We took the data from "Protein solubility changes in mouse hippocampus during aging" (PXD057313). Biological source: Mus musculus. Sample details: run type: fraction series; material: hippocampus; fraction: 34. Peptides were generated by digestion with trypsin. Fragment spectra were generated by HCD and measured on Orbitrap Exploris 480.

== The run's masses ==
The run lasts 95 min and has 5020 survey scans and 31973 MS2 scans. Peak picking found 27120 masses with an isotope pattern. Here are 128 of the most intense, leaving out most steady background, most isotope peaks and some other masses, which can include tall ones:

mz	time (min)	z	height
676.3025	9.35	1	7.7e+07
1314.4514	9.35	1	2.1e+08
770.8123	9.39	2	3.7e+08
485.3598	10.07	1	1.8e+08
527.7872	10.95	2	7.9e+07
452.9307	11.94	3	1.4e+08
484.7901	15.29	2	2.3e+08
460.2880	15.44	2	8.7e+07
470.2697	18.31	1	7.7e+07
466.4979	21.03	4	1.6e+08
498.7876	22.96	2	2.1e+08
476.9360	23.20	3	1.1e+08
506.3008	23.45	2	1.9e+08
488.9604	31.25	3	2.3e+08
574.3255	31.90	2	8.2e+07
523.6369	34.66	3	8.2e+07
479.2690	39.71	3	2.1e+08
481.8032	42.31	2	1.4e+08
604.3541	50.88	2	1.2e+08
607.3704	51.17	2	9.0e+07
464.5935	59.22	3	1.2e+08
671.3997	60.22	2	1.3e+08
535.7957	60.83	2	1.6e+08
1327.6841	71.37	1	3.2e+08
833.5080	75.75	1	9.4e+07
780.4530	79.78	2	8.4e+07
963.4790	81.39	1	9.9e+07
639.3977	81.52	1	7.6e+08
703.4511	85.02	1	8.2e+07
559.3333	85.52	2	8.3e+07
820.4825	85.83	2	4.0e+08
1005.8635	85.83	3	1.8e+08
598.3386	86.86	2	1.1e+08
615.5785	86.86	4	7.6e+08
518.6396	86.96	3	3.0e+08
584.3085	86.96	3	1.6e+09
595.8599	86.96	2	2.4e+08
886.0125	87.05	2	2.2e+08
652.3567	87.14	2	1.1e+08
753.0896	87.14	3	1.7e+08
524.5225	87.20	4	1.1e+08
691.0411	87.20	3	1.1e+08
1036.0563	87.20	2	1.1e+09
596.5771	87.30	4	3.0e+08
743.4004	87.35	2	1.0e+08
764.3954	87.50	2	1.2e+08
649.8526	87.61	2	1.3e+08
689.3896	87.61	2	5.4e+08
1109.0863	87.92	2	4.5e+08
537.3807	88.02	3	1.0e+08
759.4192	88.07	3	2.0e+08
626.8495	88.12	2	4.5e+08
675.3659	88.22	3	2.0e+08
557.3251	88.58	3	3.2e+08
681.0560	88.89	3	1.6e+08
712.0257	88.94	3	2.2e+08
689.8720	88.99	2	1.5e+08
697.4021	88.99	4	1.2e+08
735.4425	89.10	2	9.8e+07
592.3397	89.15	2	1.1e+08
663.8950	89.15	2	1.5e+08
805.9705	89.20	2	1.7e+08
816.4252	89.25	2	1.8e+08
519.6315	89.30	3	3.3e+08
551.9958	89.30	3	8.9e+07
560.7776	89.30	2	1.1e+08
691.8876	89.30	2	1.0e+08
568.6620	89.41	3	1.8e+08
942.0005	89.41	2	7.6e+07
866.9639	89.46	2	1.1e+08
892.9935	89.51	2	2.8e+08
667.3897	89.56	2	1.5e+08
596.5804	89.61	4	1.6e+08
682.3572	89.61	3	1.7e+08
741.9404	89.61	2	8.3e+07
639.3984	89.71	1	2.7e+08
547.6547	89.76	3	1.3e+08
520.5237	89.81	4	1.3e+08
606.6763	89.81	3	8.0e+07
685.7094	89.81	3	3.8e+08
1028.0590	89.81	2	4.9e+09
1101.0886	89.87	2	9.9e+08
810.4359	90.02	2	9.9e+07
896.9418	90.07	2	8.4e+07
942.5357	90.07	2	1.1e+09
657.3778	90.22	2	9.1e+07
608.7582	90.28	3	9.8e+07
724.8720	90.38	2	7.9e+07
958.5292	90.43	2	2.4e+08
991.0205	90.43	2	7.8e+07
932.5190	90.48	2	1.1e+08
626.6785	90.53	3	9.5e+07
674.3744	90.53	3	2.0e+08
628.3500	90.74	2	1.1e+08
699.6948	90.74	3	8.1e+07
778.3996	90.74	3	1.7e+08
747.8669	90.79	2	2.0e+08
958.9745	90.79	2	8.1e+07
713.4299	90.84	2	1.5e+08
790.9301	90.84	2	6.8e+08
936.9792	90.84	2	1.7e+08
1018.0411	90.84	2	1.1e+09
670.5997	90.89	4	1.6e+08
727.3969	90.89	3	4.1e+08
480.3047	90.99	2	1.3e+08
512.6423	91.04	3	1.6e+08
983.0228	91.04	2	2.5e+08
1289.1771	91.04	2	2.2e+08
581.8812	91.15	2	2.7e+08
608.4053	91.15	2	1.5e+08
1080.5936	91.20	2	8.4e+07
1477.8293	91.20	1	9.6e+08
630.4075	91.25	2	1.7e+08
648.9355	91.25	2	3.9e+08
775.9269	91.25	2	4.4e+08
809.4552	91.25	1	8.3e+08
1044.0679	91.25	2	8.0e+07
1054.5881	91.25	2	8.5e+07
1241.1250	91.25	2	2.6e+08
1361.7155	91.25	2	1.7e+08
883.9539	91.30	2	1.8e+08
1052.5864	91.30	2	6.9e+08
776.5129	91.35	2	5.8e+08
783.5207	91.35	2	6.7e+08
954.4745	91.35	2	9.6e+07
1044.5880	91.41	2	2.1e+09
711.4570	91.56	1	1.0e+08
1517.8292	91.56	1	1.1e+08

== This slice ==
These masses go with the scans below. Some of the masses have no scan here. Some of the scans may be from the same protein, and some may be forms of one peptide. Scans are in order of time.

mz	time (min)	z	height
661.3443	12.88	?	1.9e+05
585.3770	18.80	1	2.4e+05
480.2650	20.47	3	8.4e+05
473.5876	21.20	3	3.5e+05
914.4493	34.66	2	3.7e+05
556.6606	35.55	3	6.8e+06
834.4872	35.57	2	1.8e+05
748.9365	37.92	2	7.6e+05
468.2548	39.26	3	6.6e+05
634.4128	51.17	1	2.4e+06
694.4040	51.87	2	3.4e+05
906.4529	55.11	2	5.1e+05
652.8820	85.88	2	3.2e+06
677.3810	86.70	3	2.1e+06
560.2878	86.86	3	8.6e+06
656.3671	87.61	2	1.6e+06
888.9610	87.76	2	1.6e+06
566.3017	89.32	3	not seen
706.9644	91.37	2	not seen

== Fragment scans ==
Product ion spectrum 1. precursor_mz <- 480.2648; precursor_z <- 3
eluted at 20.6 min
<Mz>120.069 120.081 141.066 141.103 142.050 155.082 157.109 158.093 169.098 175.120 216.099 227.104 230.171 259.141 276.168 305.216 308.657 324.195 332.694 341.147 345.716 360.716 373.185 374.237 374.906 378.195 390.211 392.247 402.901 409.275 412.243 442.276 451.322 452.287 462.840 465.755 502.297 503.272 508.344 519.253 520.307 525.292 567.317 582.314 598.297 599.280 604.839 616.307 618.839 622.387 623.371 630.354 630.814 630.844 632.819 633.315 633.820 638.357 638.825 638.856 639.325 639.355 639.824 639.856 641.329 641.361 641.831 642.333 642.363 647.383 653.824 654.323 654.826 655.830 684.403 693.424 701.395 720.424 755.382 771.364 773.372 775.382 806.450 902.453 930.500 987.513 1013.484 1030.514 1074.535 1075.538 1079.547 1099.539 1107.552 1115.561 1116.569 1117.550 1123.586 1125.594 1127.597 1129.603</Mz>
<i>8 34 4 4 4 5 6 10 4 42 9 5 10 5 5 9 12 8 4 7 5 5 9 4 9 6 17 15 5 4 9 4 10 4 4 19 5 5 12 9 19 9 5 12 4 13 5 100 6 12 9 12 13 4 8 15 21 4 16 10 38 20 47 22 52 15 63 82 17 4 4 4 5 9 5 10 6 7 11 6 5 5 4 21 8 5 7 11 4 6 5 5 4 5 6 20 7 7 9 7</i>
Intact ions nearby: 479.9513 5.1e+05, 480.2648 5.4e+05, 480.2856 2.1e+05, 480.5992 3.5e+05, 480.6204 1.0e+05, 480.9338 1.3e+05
Best match: (+304.21)-SQFRPENTR
Chance of being right: 0.99
Protein: Neuroserpin (Serpini1, O35684)
Fragment annotation: F immonium 120.081, y1-18 157.109, y1-17 158.093, y1 175.120, y2-17 259.141, y2 276.168, cleaved tag 305.216, y5^2 308.657, int(PEN) 341.147, y3-17 373.185, y6-17^2 378.195, y3 390.211, b1 392.247, b4^2 412.243, b2-18 502.297, y4 519.253, b2 520.307, b6^2 525.292, b7^2 582.314, y5-18 598.297, y5-17 599.280, y5 616.307, y6-17 755.382, b4-17 806.450, y7-17 902.453, y8-17 1030.514

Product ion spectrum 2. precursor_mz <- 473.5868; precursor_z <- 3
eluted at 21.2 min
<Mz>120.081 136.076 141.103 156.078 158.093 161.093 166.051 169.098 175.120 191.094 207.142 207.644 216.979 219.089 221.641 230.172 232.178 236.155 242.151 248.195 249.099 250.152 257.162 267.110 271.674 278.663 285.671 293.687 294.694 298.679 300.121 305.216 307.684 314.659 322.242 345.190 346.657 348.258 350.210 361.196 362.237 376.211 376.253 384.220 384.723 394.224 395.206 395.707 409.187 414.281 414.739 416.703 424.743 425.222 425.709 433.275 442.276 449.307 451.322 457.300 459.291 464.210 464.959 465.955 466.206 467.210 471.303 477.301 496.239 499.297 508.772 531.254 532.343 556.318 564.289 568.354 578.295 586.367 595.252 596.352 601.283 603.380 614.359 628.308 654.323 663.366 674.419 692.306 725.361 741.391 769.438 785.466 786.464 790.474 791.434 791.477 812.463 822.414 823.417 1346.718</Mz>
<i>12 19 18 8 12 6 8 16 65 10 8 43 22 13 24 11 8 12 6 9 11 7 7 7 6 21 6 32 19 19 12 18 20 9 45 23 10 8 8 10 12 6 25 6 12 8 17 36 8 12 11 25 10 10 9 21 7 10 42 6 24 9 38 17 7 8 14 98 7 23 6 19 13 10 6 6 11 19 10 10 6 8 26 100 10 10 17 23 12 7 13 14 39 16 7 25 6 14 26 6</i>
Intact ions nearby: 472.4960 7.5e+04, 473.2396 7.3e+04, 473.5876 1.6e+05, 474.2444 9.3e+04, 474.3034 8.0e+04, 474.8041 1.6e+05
Best match: (+304.21)-ATHLPADSM(+15.99)R
Chance of being right: 0.99
Protein: Ubiquitin carboxyl-terminal hydrolase 47 (Usp47, Q8BY87)
Fragment annotation: y1-17 158.093, y1 175.120, b3-18^2 298.679, cleaved tag 305.216, b3^2 307.684, y6-64^2 314.659, y3-64 345.190, y6^2 346.657, a1 348.258, b1 376.253, y3 409.187, a2 449.307, b2-18 459.291, b2 477.301, y5-64 531.254, a3 586.367, y5 595.252, b3-18 596.352, b3 614.359, y6-64 628.308, y6 692.306, y7-64 741.391

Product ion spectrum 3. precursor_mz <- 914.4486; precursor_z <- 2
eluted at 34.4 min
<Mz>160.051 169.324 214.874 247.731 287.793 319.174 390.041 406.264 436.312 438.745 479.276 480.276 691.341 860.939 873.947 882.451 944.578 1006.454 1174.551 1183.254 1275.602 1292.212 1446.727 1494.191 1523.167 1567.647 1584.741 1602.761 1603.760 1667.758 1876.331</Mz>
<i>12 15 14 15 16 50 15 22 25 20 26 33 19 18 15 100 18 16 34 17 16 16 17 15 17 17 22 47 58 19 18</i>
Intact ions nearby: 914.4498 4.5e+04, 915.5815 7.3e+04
Best match: (+304.21)-TM(+15.99)TPAGGSGGGLSDSGR
Chance of being right: 0.90
Protein: Leucine zipper putative tumor suppressor 3 (Lzts3, A2AHG0)
Fragment annotation: y3 319.174, b1 406.264, y7 691.341, prec-64^2 882.451, y12 1006.454, y14 1174.551, y15 1275.602

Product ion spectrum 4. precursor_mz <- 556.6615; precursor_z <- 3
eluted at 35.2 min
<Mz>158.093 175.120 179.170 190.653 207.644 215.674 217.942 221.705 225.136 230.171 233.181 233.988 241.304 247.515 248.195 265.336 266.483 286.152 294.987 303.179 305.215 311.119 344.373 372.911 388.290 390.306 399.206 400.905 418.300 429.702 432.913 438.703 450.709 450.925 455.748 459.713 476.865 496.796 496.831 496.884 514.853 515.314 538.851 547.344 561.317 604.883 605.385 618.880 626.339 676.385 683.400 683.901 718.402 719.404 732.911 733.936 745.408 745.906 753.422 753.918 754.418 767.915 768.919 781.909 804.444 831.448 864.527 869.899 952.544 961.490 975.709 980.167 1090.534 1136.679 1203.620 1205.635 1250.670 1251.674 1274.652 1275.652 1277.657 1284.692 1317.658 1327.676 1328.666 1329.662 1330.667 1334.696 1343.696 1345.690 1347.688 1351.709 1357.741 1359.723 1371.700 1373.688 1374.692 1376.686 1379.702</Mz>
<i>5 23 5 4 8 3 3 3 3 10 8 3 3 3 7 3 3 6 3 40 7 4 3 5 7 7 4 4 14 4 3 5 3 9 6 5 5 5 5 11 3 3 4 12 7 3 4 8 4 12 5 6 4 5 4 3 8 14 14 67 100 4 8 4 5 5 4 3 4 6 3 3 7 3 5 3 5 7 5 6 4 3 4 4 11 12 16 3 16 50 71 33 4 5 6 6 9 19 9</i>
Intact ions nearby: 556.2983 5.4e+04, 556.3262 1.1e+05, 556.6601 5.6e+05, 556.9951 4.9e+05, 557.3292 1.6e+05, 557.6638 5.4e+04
Best match: (+304.21)-IEEQK(+304.21)EQR
Chance of being right: 0.99
Protein: Traf2 and NCK-interacting protein kinase (Tnik, P83510)
Fragment annotation: y1-17 158.093, y1 175.120, y2-17 286.152, y2 303.179, cleaved tag 305.215, a1 390.306, b1 418.300, y5^2 496.796, b2 547.344, y6^2 561.317, b5^2 618.880, b3 676.385, b6^2 683.400, b6^2 isotope 683.901, b4 804.444, y4 864.527, y7 1250.670, y7 isotope 1251.674

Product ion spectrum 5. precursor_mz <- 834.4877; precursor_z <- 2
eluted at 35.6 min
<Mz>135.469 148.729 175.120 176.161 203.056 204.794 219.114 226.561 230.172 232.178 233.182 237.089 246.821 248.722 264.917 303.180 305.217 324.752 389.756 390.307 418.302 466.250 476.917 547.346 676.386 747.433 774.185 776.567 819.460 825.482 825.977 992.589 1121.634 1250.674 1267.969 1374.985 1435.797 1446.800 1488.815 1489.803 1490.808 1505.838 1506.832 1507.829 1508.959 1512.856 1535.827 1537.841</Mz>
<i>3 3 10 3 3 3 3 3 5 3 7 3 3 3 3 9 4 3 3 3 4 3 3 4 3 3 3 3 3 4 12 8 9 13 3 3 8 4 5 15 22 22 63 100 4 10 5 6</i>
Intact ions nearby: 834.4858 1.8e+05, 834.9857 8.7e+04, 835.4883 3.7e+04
Same neutral mass as scan 4, in a different charge state and at about the same time. Recurring here: that scan's b1, b2, b3, y1, y2 and y7.
Best match: (+304.21)-IEEQK(+304.21)EQR
Chance of being right: 0.98
Protein: Traf2 and NCK-interacting protein kinase (Tnik, P83510)
Fragment annotation: y1 175.120, y2 303.180, cleaved tag 305.217, a1 390.307, b1 418.302, b2 547.346, b3 676.386, b7^2 747.433, prec-18^2 825.482, prec-17^2 825.977, y5 992.589, y6 1121.634, y7 1250.674

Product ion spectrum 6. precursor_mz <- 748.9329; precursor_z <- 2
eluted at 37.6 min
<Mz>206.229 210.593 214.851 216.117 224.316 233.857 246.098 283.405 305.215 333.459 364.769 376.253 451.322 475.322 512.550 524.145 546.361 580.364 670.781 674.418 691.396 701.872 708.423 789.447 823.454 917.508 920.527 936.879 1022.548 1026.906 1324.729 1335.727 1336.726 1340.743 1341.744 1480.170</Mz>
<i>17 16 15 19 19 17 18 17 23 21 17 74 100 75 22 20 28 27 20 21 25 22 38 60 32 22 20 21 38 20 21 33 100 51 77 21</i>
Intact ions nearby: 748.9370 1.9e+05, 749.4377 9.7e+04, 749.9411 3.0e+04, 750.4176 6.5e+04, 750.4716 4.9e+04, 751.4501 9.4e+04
Best match: (+304.21)-AVAQDQEK(+304.21)
Chance of being right: 0.99
Protein: Nesprin-1 (Syne1, Q6ZWR6)
Fragment annotation: cleaved tag 305.215, b1 376.253, y1 451.322, b2 475.322, b3 546.361, y2 580.364, b4 674.418, y3-17 691.396, y3 708.423, b5 789.447, y4 823.454, b6 917.508, y6 1022.548

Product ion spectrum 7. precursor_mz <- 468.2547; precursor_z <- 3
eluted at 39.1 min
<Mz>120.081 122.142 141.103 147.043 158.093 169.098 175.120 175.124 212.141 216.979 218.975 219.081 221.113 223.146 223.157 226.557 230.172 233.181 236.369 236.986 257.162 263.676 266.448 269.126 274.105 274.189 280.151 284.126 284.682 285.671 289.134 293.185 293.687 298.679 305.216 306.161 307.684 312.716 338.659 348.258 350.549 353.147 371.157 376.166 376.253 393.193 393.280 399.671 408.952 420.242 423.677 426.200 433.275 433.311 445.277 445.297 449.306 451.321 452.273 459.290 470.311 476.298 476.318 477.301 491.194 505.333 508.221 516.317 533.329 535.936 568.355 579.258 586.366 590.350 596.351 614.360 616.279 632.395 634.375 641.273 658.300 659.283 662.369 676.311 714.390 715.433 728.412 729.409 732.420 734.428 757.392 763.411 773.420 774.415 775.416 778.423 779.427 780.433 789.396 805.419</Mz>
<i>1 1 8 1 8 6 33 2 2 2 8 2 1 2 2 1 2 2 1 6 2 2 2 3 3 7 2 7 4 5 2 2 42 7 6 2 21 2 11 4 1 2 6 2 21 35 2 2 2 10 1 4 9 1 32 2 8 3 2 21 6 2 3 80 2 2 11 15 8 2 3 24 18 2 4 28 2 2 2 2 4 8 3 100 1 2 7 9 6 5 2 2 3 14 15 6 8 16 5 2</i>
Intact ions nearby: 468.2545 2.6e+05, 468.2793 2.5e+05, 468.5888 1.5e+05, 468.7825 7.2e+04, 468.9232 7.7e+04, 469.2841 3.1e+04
Against scan 2, the neutral mass is about 16.00 Da lighter. Shared peaks include that scan's b1, b2, b3, b3^2 and y1. Shifted by that mass, divided by the ion's charge: that scan's y3 to 393.193, y5 to 579.258, y6 to 676.311, y6^2 to 338.659.
Best match: (+304.21)-ATHLPADSMR
Chance of being right: 0.99
Protein: Ubiquitin carboxyl-terminal hydrolase 47 (Usp47, Q8BY87)
Fragment annotation: int(PA-28) 141.103, y1-17 158.093, int(PA) 169.098, y1 175.120, int(SM) 219.081, int(ADS) 274.105, int(PAD) 284.126, y2-17 289.134, b3-18^2 298.679, cleaved tag 305.216, y2 306.161, b3^2 307.684, y6^2 338.659, a1 348.258, int(PADS) 371.157, y3-17 376.166, b1 376.253, y3 393.193, a2 449.306, b2-18 459.290, b2 477.301, y4-17 491.194, y4 508.221, y5 579.258, a3 586.366, b3-18 596.351, b3 614.360, y6-18 658.300, y6-17 659.283, y6 676.311, y7 789.396

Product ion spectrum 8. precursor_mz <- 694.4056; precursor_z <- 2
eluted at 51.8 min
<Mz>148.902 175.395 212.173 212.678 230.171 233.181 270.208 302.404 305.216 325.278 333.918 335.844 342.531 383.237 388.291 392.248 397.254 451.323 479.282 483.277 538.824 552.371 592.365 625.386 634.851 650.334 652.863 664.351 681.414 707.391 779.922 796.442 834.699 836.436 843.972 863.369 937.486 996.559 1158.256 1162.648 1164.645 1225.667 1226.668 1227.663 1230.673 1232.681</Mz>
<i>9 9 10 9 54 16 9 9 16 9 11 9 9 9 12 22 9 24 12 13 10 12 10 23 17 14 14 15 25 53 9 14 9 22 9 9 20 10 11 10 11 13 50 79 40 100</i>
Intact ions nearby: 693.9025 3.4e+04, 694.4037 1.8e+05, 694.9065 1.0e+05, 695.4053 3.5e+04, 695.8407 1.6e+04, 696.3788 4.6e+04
Best match: (+304.21)-SSLDETK(+304.21)
Chance of being right: 0.99
Protein: Paralemmin-3 (Palm3, A2TJV2)
Fragment annotation: cleaved tag 305.216, b1 392.248, y1 451.323, b2 479.282, y2 552.371, b3 592.365, y3 681.414, b4 707.391, y4 796.442, b5 836.436, b6 937.486, y6 996.559

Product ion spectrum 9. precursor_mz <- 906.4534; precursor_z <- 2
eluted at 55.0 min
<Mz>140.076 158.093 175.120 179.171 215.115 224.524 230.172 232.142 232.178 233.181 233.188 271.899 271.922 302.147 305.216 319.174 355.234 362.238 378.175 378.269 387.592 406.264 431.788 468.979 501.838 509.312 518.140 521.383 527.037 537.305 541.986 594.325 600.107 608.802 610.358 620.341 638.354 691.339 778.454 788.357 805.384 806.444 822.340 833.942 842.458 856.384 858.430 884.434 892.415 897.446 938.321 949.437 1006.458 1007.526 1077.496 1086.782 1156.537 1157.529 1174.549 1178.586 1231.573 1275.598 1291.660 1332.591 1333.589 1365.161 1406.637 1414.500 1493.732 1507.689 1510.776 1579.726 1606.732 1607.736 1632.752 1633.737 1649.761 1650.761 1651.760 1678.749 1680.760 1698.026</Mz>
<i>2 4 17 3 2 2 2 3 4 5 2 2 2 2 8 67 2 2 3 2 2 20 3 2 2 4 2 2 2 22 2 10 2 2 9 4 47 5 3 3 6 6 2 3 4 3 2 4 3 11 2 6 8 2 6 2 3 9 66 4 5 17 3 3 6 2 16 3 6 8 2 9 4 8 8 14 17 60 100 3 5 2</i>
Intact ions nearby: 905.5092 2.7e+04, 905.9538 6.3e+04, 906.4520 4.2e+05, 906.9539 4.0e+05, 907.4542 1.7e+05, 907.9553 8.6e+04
Compared with scan 3, this peptide measures about 15.99 Da lighter. The peaks in common include scan 3's b1, y3, y7, y12, y14 and y15.
Best match: (+304.21)-TMTPAGGSGGGLSDSGR
Chance of being right: 0.99
Protein: Leucine zipper putative tumor suppressor 3 (Lzts3, A2AHG0)
Fragment annotation: y1-17 158.093, y1 175.120, y2-17 215.115, y2 232.142, y3-17 302.147, cleaved tag 305.216, y3 319.174, a1 378.269, b1 406.264, a2 509.312, b2 537.305, a3 610.358, b3-18 620.341, b3 638.354, y7 691.339, a5 778.454, y9-17 788.357, y9 805.384, b5 806.444, y10 892.415, prec-18^2 897.446, y11 949.437, y12 1006.458, b8 1007.526, y13 1077.496, y14-18 1156.537, y14-17 1157.529, y14 1174.549, b11 1178.586, y15 1275.598, b12 1291.660, y16 1406.637, b14 1493.732

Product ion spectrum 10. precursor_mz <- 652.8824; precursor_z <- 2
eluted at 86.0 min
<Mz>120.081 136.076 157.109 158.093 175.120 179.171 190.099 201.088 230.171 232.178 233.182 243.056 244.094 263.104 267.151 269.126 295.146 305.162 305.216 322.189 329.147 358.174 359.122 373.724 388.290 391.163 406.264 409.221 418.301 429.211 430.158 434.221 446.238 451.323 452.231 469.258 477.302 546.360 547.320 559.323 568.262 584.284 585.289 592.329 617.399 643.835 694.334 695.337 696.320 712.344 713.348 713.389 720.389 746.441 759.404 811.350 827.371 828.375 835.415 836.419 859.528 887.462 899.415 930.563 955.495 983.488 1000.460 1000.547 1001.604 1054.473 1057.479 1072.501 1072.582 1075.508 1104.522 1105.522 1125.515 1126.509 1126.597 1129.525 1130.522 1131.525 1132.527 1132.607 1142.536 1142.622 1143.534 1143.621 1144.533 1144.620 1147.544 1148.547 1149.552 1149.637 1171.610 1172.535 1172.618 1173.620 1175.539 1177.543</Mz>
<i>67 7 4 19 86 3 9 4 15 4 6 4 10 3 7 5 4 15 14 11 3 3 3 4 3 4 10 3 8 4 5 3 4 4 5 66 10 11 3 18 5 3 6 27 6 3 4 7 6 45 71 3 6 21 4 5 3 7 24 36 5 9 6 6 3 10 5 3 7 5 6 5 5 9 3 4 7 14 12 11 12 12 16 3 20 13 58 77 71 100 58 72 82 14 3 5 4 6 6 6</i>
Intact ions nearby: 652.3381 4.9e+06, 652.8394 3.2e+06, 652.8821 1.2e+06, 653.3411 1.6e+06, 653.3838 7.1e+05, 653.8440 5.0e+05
Best match: (+304.21)-LQAELAAER
Chance of being right: 0.90
Protein: Leucine zipper putative tumor suppressor 3 (Lzts3, A2AHG0)
Fragment annotation: y1-18 157.109, y1-17 158.093, y1 175.120, cleaved tag 305.216, y3-17 358.174, b1 418.301, y4-17 429.211, y4 446.238, b2 546.360, y5 559.323, b3 617.399, b4 746.441, y7 759.404, b5 859.528, y8 887.462, b6 930.563, b7 1001.604
Probably mixed in: (+304.21)-TADQDFFR (2+, m/z 652.34): y2 322.189, y3 469.258, b2 477.302, y4 584.284, b3 592.329, y5 712.344, b4 720.389, y6 827.371, b5 835.415

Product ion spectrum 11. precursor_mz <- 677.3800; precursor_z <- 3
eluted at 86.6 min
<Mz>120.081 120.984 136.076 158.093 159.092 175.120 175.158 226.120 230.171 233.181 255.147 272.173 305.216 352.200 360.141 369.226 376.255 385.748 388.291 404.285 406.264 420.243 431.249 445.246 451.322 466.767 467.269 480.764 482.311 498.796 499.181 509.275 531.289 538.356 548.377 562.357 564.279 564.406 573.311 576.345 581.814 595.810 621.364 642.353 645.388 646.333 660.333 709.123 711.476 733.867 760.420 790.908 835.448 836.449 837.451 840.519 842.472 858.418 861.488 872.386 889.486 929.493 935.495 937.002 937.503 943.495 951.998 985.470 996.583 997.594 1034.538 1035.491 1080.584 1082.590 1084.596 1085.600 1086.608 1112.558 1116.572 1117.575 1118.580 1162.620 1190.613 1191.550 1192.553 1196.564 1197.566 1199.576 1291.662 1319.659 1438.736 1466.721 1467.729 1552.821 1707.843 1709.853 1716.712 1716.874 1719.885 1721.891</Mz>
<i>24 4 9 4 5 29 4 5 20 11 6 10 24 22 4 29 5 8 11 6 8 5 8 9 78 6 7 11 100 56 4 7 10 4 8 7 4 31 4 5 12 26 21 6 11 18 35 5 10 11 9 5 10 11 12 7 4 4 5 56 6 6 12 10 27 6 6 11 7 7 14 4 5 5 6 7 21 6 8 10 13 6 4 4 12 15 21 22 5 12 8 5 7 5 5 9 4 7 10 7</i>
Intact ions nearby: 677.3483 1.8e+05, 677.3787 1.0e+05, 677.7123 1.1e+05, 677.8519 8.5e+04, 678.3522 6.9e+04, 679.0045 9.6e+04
Best match: [+304.2071]-QLTDC[+125.0477]ISEFLK[+304.2071]
Chance of being right: 0.90
Protein: Ubiquitin carboxyl-terminal hydrolase 48 (Usp48, Q3V0C5)
Fragment annotation: F immonium 120.081, cleaved tag 305.216, y1 451.322, y2 564.406, y3 711.476, y4 840.519, a7 1162.620, b7 1190.613, a8 1291.662, b8 1319.659, a9 1438.736, b9 1466.721, b9 isotope 1467.729

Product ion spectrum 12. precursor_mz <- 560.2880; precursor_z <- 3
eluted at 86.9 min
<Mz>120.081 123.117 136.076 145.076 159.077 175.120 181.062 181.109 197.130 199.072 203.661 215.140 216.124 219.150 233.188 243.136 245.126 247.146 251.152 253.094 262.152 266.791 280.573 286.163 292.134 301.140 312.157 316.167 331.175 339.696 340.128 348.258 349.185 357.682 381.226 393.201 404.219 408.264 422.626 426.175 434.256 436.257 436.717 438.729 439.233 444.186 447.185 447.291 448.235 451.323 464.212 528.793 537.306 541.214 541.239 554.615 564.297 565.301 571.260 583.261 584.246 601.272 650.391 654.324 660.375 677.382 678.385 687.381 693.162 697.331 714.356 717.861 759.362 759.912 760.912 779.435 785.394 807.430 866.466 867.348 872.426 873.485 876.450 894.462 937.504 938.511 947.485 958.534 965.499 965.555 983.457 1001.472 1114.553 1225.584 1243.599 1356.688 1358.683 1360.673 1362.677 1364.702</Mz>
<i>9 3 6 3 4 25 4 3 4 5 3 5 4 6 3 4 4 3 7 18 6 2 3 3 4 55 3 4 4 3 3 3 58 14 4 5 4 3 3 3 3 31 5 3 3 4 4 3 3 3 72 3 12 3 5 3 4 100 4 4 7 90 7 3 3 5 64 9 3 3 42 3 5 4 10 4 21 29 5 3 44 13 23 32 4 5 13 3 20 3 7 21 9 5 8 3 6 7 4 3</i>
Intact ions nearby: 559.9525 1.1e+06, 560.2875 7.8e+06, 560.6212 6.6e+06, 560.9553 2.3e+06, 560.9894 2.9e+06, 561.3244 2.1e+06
Best match: (+304.21)-MELESALHDSSR
Chance of being right: 0.99
Protein: Glypican-1 (Gpc1, Q9QZF2)
Fragment annotation: int(SA) 159.077, y1 175.120, int(EL-28) 215.140, int(EL) 243.136, y2-17 245.126, int(LH) 251.152, int(HD) 253.094, y2 262.152, y5-18^2 292.134, y5^2 301.140, y3-18 331.175, int(HDS) 340.128, y3 349.185, y6^2 357.682, y7^2 393.201, a1 408.264, b1 436.257, y8^2 436.717, y4-17 447.185, y4 464.212, a2 537.306, prec-17^3 554.615, b2 565.301, y5-18 583.261, y5-17 584.246, y5 601.272, a3 650.391, b3-18 660.375, b3 678.385, y6-17 697.331, y6 714.356, a4 779.435, y7 785.394, b4 807.430, a5 866.466, y8 872.426, b5-18 876.450, b5 894.462, a6 937.504, a6 isotope 938.511, b6-18 947.485, b6 965.499, y9-18 983.457, y9 1001.472, y10 1114.553, y11-18 1225.584, y11 1243.599

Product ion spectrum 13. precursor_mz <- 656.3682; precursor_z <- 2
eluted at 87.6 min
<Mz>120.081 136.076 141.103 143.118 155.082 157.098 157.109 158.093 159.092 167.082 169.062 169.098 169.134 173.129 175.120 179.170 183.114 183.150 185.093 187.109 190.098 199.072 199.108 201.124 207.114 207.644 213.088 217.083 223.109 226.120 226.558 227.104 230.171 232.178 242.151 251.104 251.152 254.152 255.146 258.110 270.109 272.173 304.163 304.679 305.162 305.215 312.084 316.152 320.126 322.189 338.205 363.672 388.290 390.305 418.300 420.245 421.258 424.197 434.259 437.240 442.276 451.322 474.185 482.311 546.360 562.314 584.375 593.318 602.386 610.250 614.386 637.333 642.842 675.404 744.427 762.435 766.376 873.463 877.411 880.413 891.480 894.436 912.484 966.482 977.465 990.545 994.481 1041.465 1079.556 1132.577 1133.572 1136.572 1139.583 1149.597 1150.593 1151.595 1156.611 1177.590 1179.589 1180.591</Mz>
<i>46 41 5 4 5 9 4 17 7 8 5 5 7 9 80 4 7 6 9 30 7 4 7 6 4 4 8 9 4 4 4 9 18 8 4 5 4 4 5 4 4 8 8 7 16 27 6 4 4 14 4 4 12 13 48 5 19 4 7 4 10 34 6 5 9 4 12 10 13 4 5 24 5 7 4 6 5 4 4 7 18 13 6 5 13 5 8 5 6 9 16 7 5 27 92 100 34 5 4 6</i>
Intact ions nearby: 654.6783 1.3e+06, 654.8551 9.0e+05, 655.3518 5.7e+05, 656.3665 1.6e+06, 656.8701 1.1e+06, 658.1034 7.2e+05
Best match: (+304.21)-IQESEVFR
Chance of being right: 0.99
Protein: Synaptojanin-1 (Synj1, Q8CHC4)
Fragment annotation: F immonium 120.081, y1-18 157.109, y1-17 158.093, y1 175.120, y2-17 305.162, cleaved tag 305.215, int(SEV) 316.152, y2 322.189, a1 390.305, b1 418.300, y3 421.258, int(QESE) 474.185, b2 546.360, y5 637.333, b3 675.404, b4-18 744.427, b4 762.435, y6 766.376, b5-18 873.463, y7-17 877.411, b5 891.480, y7 894.436, b6 990.545

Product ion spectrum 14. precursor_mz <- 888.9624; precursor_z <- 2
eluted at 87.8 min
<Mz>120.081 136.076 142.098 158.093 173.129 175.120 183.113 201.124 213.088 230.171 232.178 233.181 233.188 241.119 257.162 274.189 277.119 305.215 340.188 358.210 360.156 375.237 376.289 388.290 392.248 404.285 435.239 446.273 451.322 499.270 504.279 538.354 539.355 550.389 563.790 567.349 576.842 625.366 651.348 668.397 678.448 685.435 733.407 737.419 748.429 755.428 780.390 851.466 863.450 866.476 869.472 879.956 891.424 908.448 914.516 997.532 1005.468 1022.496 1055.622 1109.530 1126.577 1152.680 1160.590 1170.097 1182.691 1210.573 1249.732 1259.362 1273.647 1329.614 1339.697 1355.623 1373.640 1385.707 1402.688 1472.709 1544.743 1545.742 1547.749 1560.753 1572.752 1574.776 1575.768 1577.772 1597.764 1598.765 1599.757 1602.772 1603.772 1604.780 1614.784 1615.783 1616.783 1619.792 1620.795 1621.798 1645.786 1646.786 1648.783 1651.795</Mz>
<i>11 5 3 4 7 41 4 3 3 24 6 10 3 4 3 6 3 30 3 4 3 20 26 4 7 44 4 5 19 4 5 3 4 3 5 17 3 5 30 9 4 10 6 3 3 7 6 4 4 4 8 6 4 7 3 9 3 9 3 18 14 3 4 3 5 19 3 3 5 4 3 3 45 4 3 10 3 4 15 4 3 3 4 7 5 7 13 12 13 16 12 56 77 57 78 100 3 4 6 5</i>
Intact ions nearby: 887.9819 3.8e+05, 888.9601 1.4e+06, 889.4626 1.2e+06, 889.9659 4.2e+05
Best match: (+304.21)-VYTSNQEFETVR
Chance of being right: 0.99
Protein: Ubiquitin carboxyl-terminal hydrolase 47 (Usp47, Q8BY87)
Fragment annotation: F immonium 120.081, Y immonium 136.076, y1-17 158.093, y1 175.120, y2-17 257.162, y2 274.189, cleaved tag 305.215, y3-17 358.210, y3 375.237, a1 376.289, b1 404.285, y4 504.279, a2 539.355, b2 567.349, y5 651.348, b3 668.397, b4-18 737.419, b4 755.428, y6 780.390, b5-18 851.466, b5 869.472, prec-18^2 879.956, y7-17 891.424, y7 908.448, b6 997.532, y8-17 1005.468, y8 1022.496, y9 1109.530, b7 1126.577, y10 1210.573, b8 1273.647, y11-18 1355.623, y11 1373.640, b9 1402.688

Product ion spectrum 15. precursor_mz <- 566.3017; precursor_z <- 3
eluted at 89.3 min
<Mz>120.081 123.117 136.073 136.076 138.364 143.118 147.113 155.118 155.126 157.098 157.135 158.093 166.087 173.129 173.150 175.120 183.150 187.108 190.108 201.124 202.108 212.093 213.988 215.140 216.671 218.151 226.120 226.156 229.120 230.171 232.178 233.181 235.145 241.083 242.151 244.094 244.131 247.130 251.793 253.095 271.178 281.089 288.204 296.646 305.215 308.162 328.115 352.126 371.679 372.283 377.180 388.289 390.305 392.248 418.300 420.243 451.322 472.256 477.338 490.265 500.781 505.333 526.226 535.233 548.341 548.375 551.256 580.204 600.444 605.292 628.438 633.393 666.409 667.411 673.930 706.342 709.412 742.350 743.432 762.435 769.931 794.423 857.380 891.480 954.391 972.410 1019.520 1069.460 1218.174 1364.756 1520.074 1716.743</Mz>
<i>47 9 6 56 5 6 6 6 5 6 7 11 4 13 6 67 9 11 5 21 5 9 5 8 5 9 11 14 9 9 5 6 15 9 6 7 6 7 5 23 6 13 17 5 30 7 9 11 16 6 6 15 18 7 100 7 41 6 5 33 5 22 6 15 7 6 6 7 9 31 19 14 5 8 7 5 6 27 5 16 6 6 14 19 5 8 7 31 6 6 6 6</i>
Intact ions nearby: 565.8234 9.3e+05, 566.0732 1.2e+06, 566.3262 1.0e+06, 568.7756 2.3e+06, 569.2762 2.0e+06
Best match: (+304.21)-LPLPDDHDLSDR
Chance of being right: 0.99
Protein: a variant or close relative of Nesprin-1 (Syne1, Q6ZWR6)
Fragment annotation: y1-17 158.093, y1 175.120, cleaved tag 305.215, int(PDD) 328.115, y6^2 371.679, y3 377.180, a1 390.305, b1 418.300, y4-18 472.256, y4 490.265, y9-18^2 526.226, y9^2 535.233, int(PDDHD) 580.204, a3 600.444, y5 605.292, b3 628.438, y6 742.350, y7 857.380, y8-18 954.391, y8 972.410, y9 1069.460

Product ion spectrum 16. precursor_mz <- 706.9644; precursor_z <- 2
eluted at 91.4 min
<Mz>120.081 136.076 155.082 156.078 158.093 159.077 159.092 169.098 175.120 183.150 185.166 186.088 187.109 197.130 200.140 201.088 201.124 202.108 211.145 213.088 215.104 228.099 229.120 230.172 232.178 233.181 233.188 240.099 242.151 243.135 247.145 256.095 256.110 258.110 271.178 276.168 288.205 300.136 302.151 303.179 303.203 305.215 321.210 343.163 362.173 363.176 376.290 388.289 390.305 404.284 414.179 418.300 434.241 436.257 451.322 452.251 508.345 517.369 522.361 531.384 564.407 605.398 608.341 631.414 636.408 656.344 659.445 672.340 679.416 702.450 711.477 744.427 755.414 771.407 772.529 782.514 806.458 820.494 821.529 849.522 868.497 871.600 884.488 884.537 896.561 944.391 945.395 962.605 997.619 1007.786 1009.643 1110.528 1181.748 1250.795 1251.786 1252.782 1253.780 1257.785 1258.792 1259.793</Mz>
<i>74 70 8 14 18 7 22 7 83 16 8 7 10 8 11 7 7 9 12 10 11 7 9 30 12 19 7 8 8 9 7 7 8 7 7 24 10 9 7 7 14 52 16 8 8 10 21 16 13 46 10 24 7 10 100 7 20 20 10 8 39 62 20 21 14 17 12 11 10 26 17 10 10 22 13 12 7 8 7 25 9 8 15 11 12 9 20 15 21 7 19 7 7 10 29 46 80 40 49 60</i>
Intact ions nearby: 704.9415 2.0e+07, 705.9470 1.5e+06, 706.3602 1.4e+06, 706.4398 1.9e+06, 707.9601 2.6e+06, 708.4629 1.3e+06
Best match: (+304.21)-VLNAFLK(+304.21)
Chance of being right: 0.99
Protein: Nesprin-1 (Syne1, Q6ZWR6)
Fragment annotation: F immonium 120.081, cleaved tag 305.215, a1 376.290, b1 404.284, y1 451.322, b2 517.369, y2 564.407, b3 631.414, b4 702.450, y3 711.477, y4 782.514, a5 821.529, b5 849.522, y5 896.561, b6 962.605, y6 1009.643

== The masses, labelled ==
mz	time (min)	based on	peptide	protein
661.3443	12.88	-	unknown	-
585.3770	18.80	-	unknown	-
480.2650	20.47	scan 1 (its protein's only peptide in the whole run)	(+304.21)-SQFRPENTR	Serpini1 (rests on one peptide)
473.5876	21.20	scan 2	(+304.21)-ATHLPADSM(+15.99)R	Usp47
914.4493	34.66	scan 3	(+304.21)-TM(+15.99)TPAGGSGGGLSDSGR	Lzts3
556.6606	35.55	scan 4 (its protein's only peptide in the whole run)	(+304.21)-IEEQK(+304.21)EQR	Tnik (rests on one peptide)
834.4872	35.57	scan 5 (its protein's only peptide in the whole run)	(+304.21)-IEEQK(+304.21)EQR	Tnik (rests on one peptide)
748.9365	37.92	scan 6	(+304.21)-AVAQDQEK(+304.21)	Syne1
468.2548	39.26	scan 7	(+304.21)-ATHLPADSMR	Usp47
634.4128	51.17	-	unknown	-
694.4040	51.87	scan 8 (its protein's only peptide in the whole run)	(+304.21)-SSLDETK(+304.21)	Palm3 (rests on one peptide)
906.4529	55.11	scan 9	(+304.21)-TMTPAGGSGGGLSDSGR	Lzts3
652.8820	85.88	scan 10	(+304.21)-LQAELAAER	Lzts3
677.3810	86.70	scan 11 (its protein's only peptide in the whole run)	[+304.2071]-QLTDC[+125.0477]ISEFLK[+304.2071]	Usp48 (rests on one peptide)
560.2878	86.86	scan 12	(+304.21)-MELESALHDSSR	Gpc1
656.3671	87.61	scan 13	(+304.21)-IQESEVFR	Synj1
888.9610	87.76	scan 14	(+304.21)-VYTSNQEFETVR	Usp47
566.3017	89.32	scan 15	(+304.21)-LPLPDDHDLSDR	a variant or close relative of Syne1
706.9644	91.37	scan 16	(+304.21)-VLNAFLK(+304.21)	Syne1

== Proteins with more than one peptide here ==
- Scans 2, 7 and 14: 2 peptides of Ubiquitin carboxyl-terminal hydrolase 47 (Usp47, Q8BY87). These scans cover residues 752-761 and 1086-1097 of its 1376 residues.
- Scans 3, 9 and 10: 2 peptides of Leucine zipper putative tumor suppressor 3 (Lzts3, A2AHG0). These scans cover residues 235-251 and 607-615 of its 700 residues.
- Scans 6, 15 and 16: 3 peptides of Nesprin-1 (Syne1, Q6ZWR6) or of its close relatives.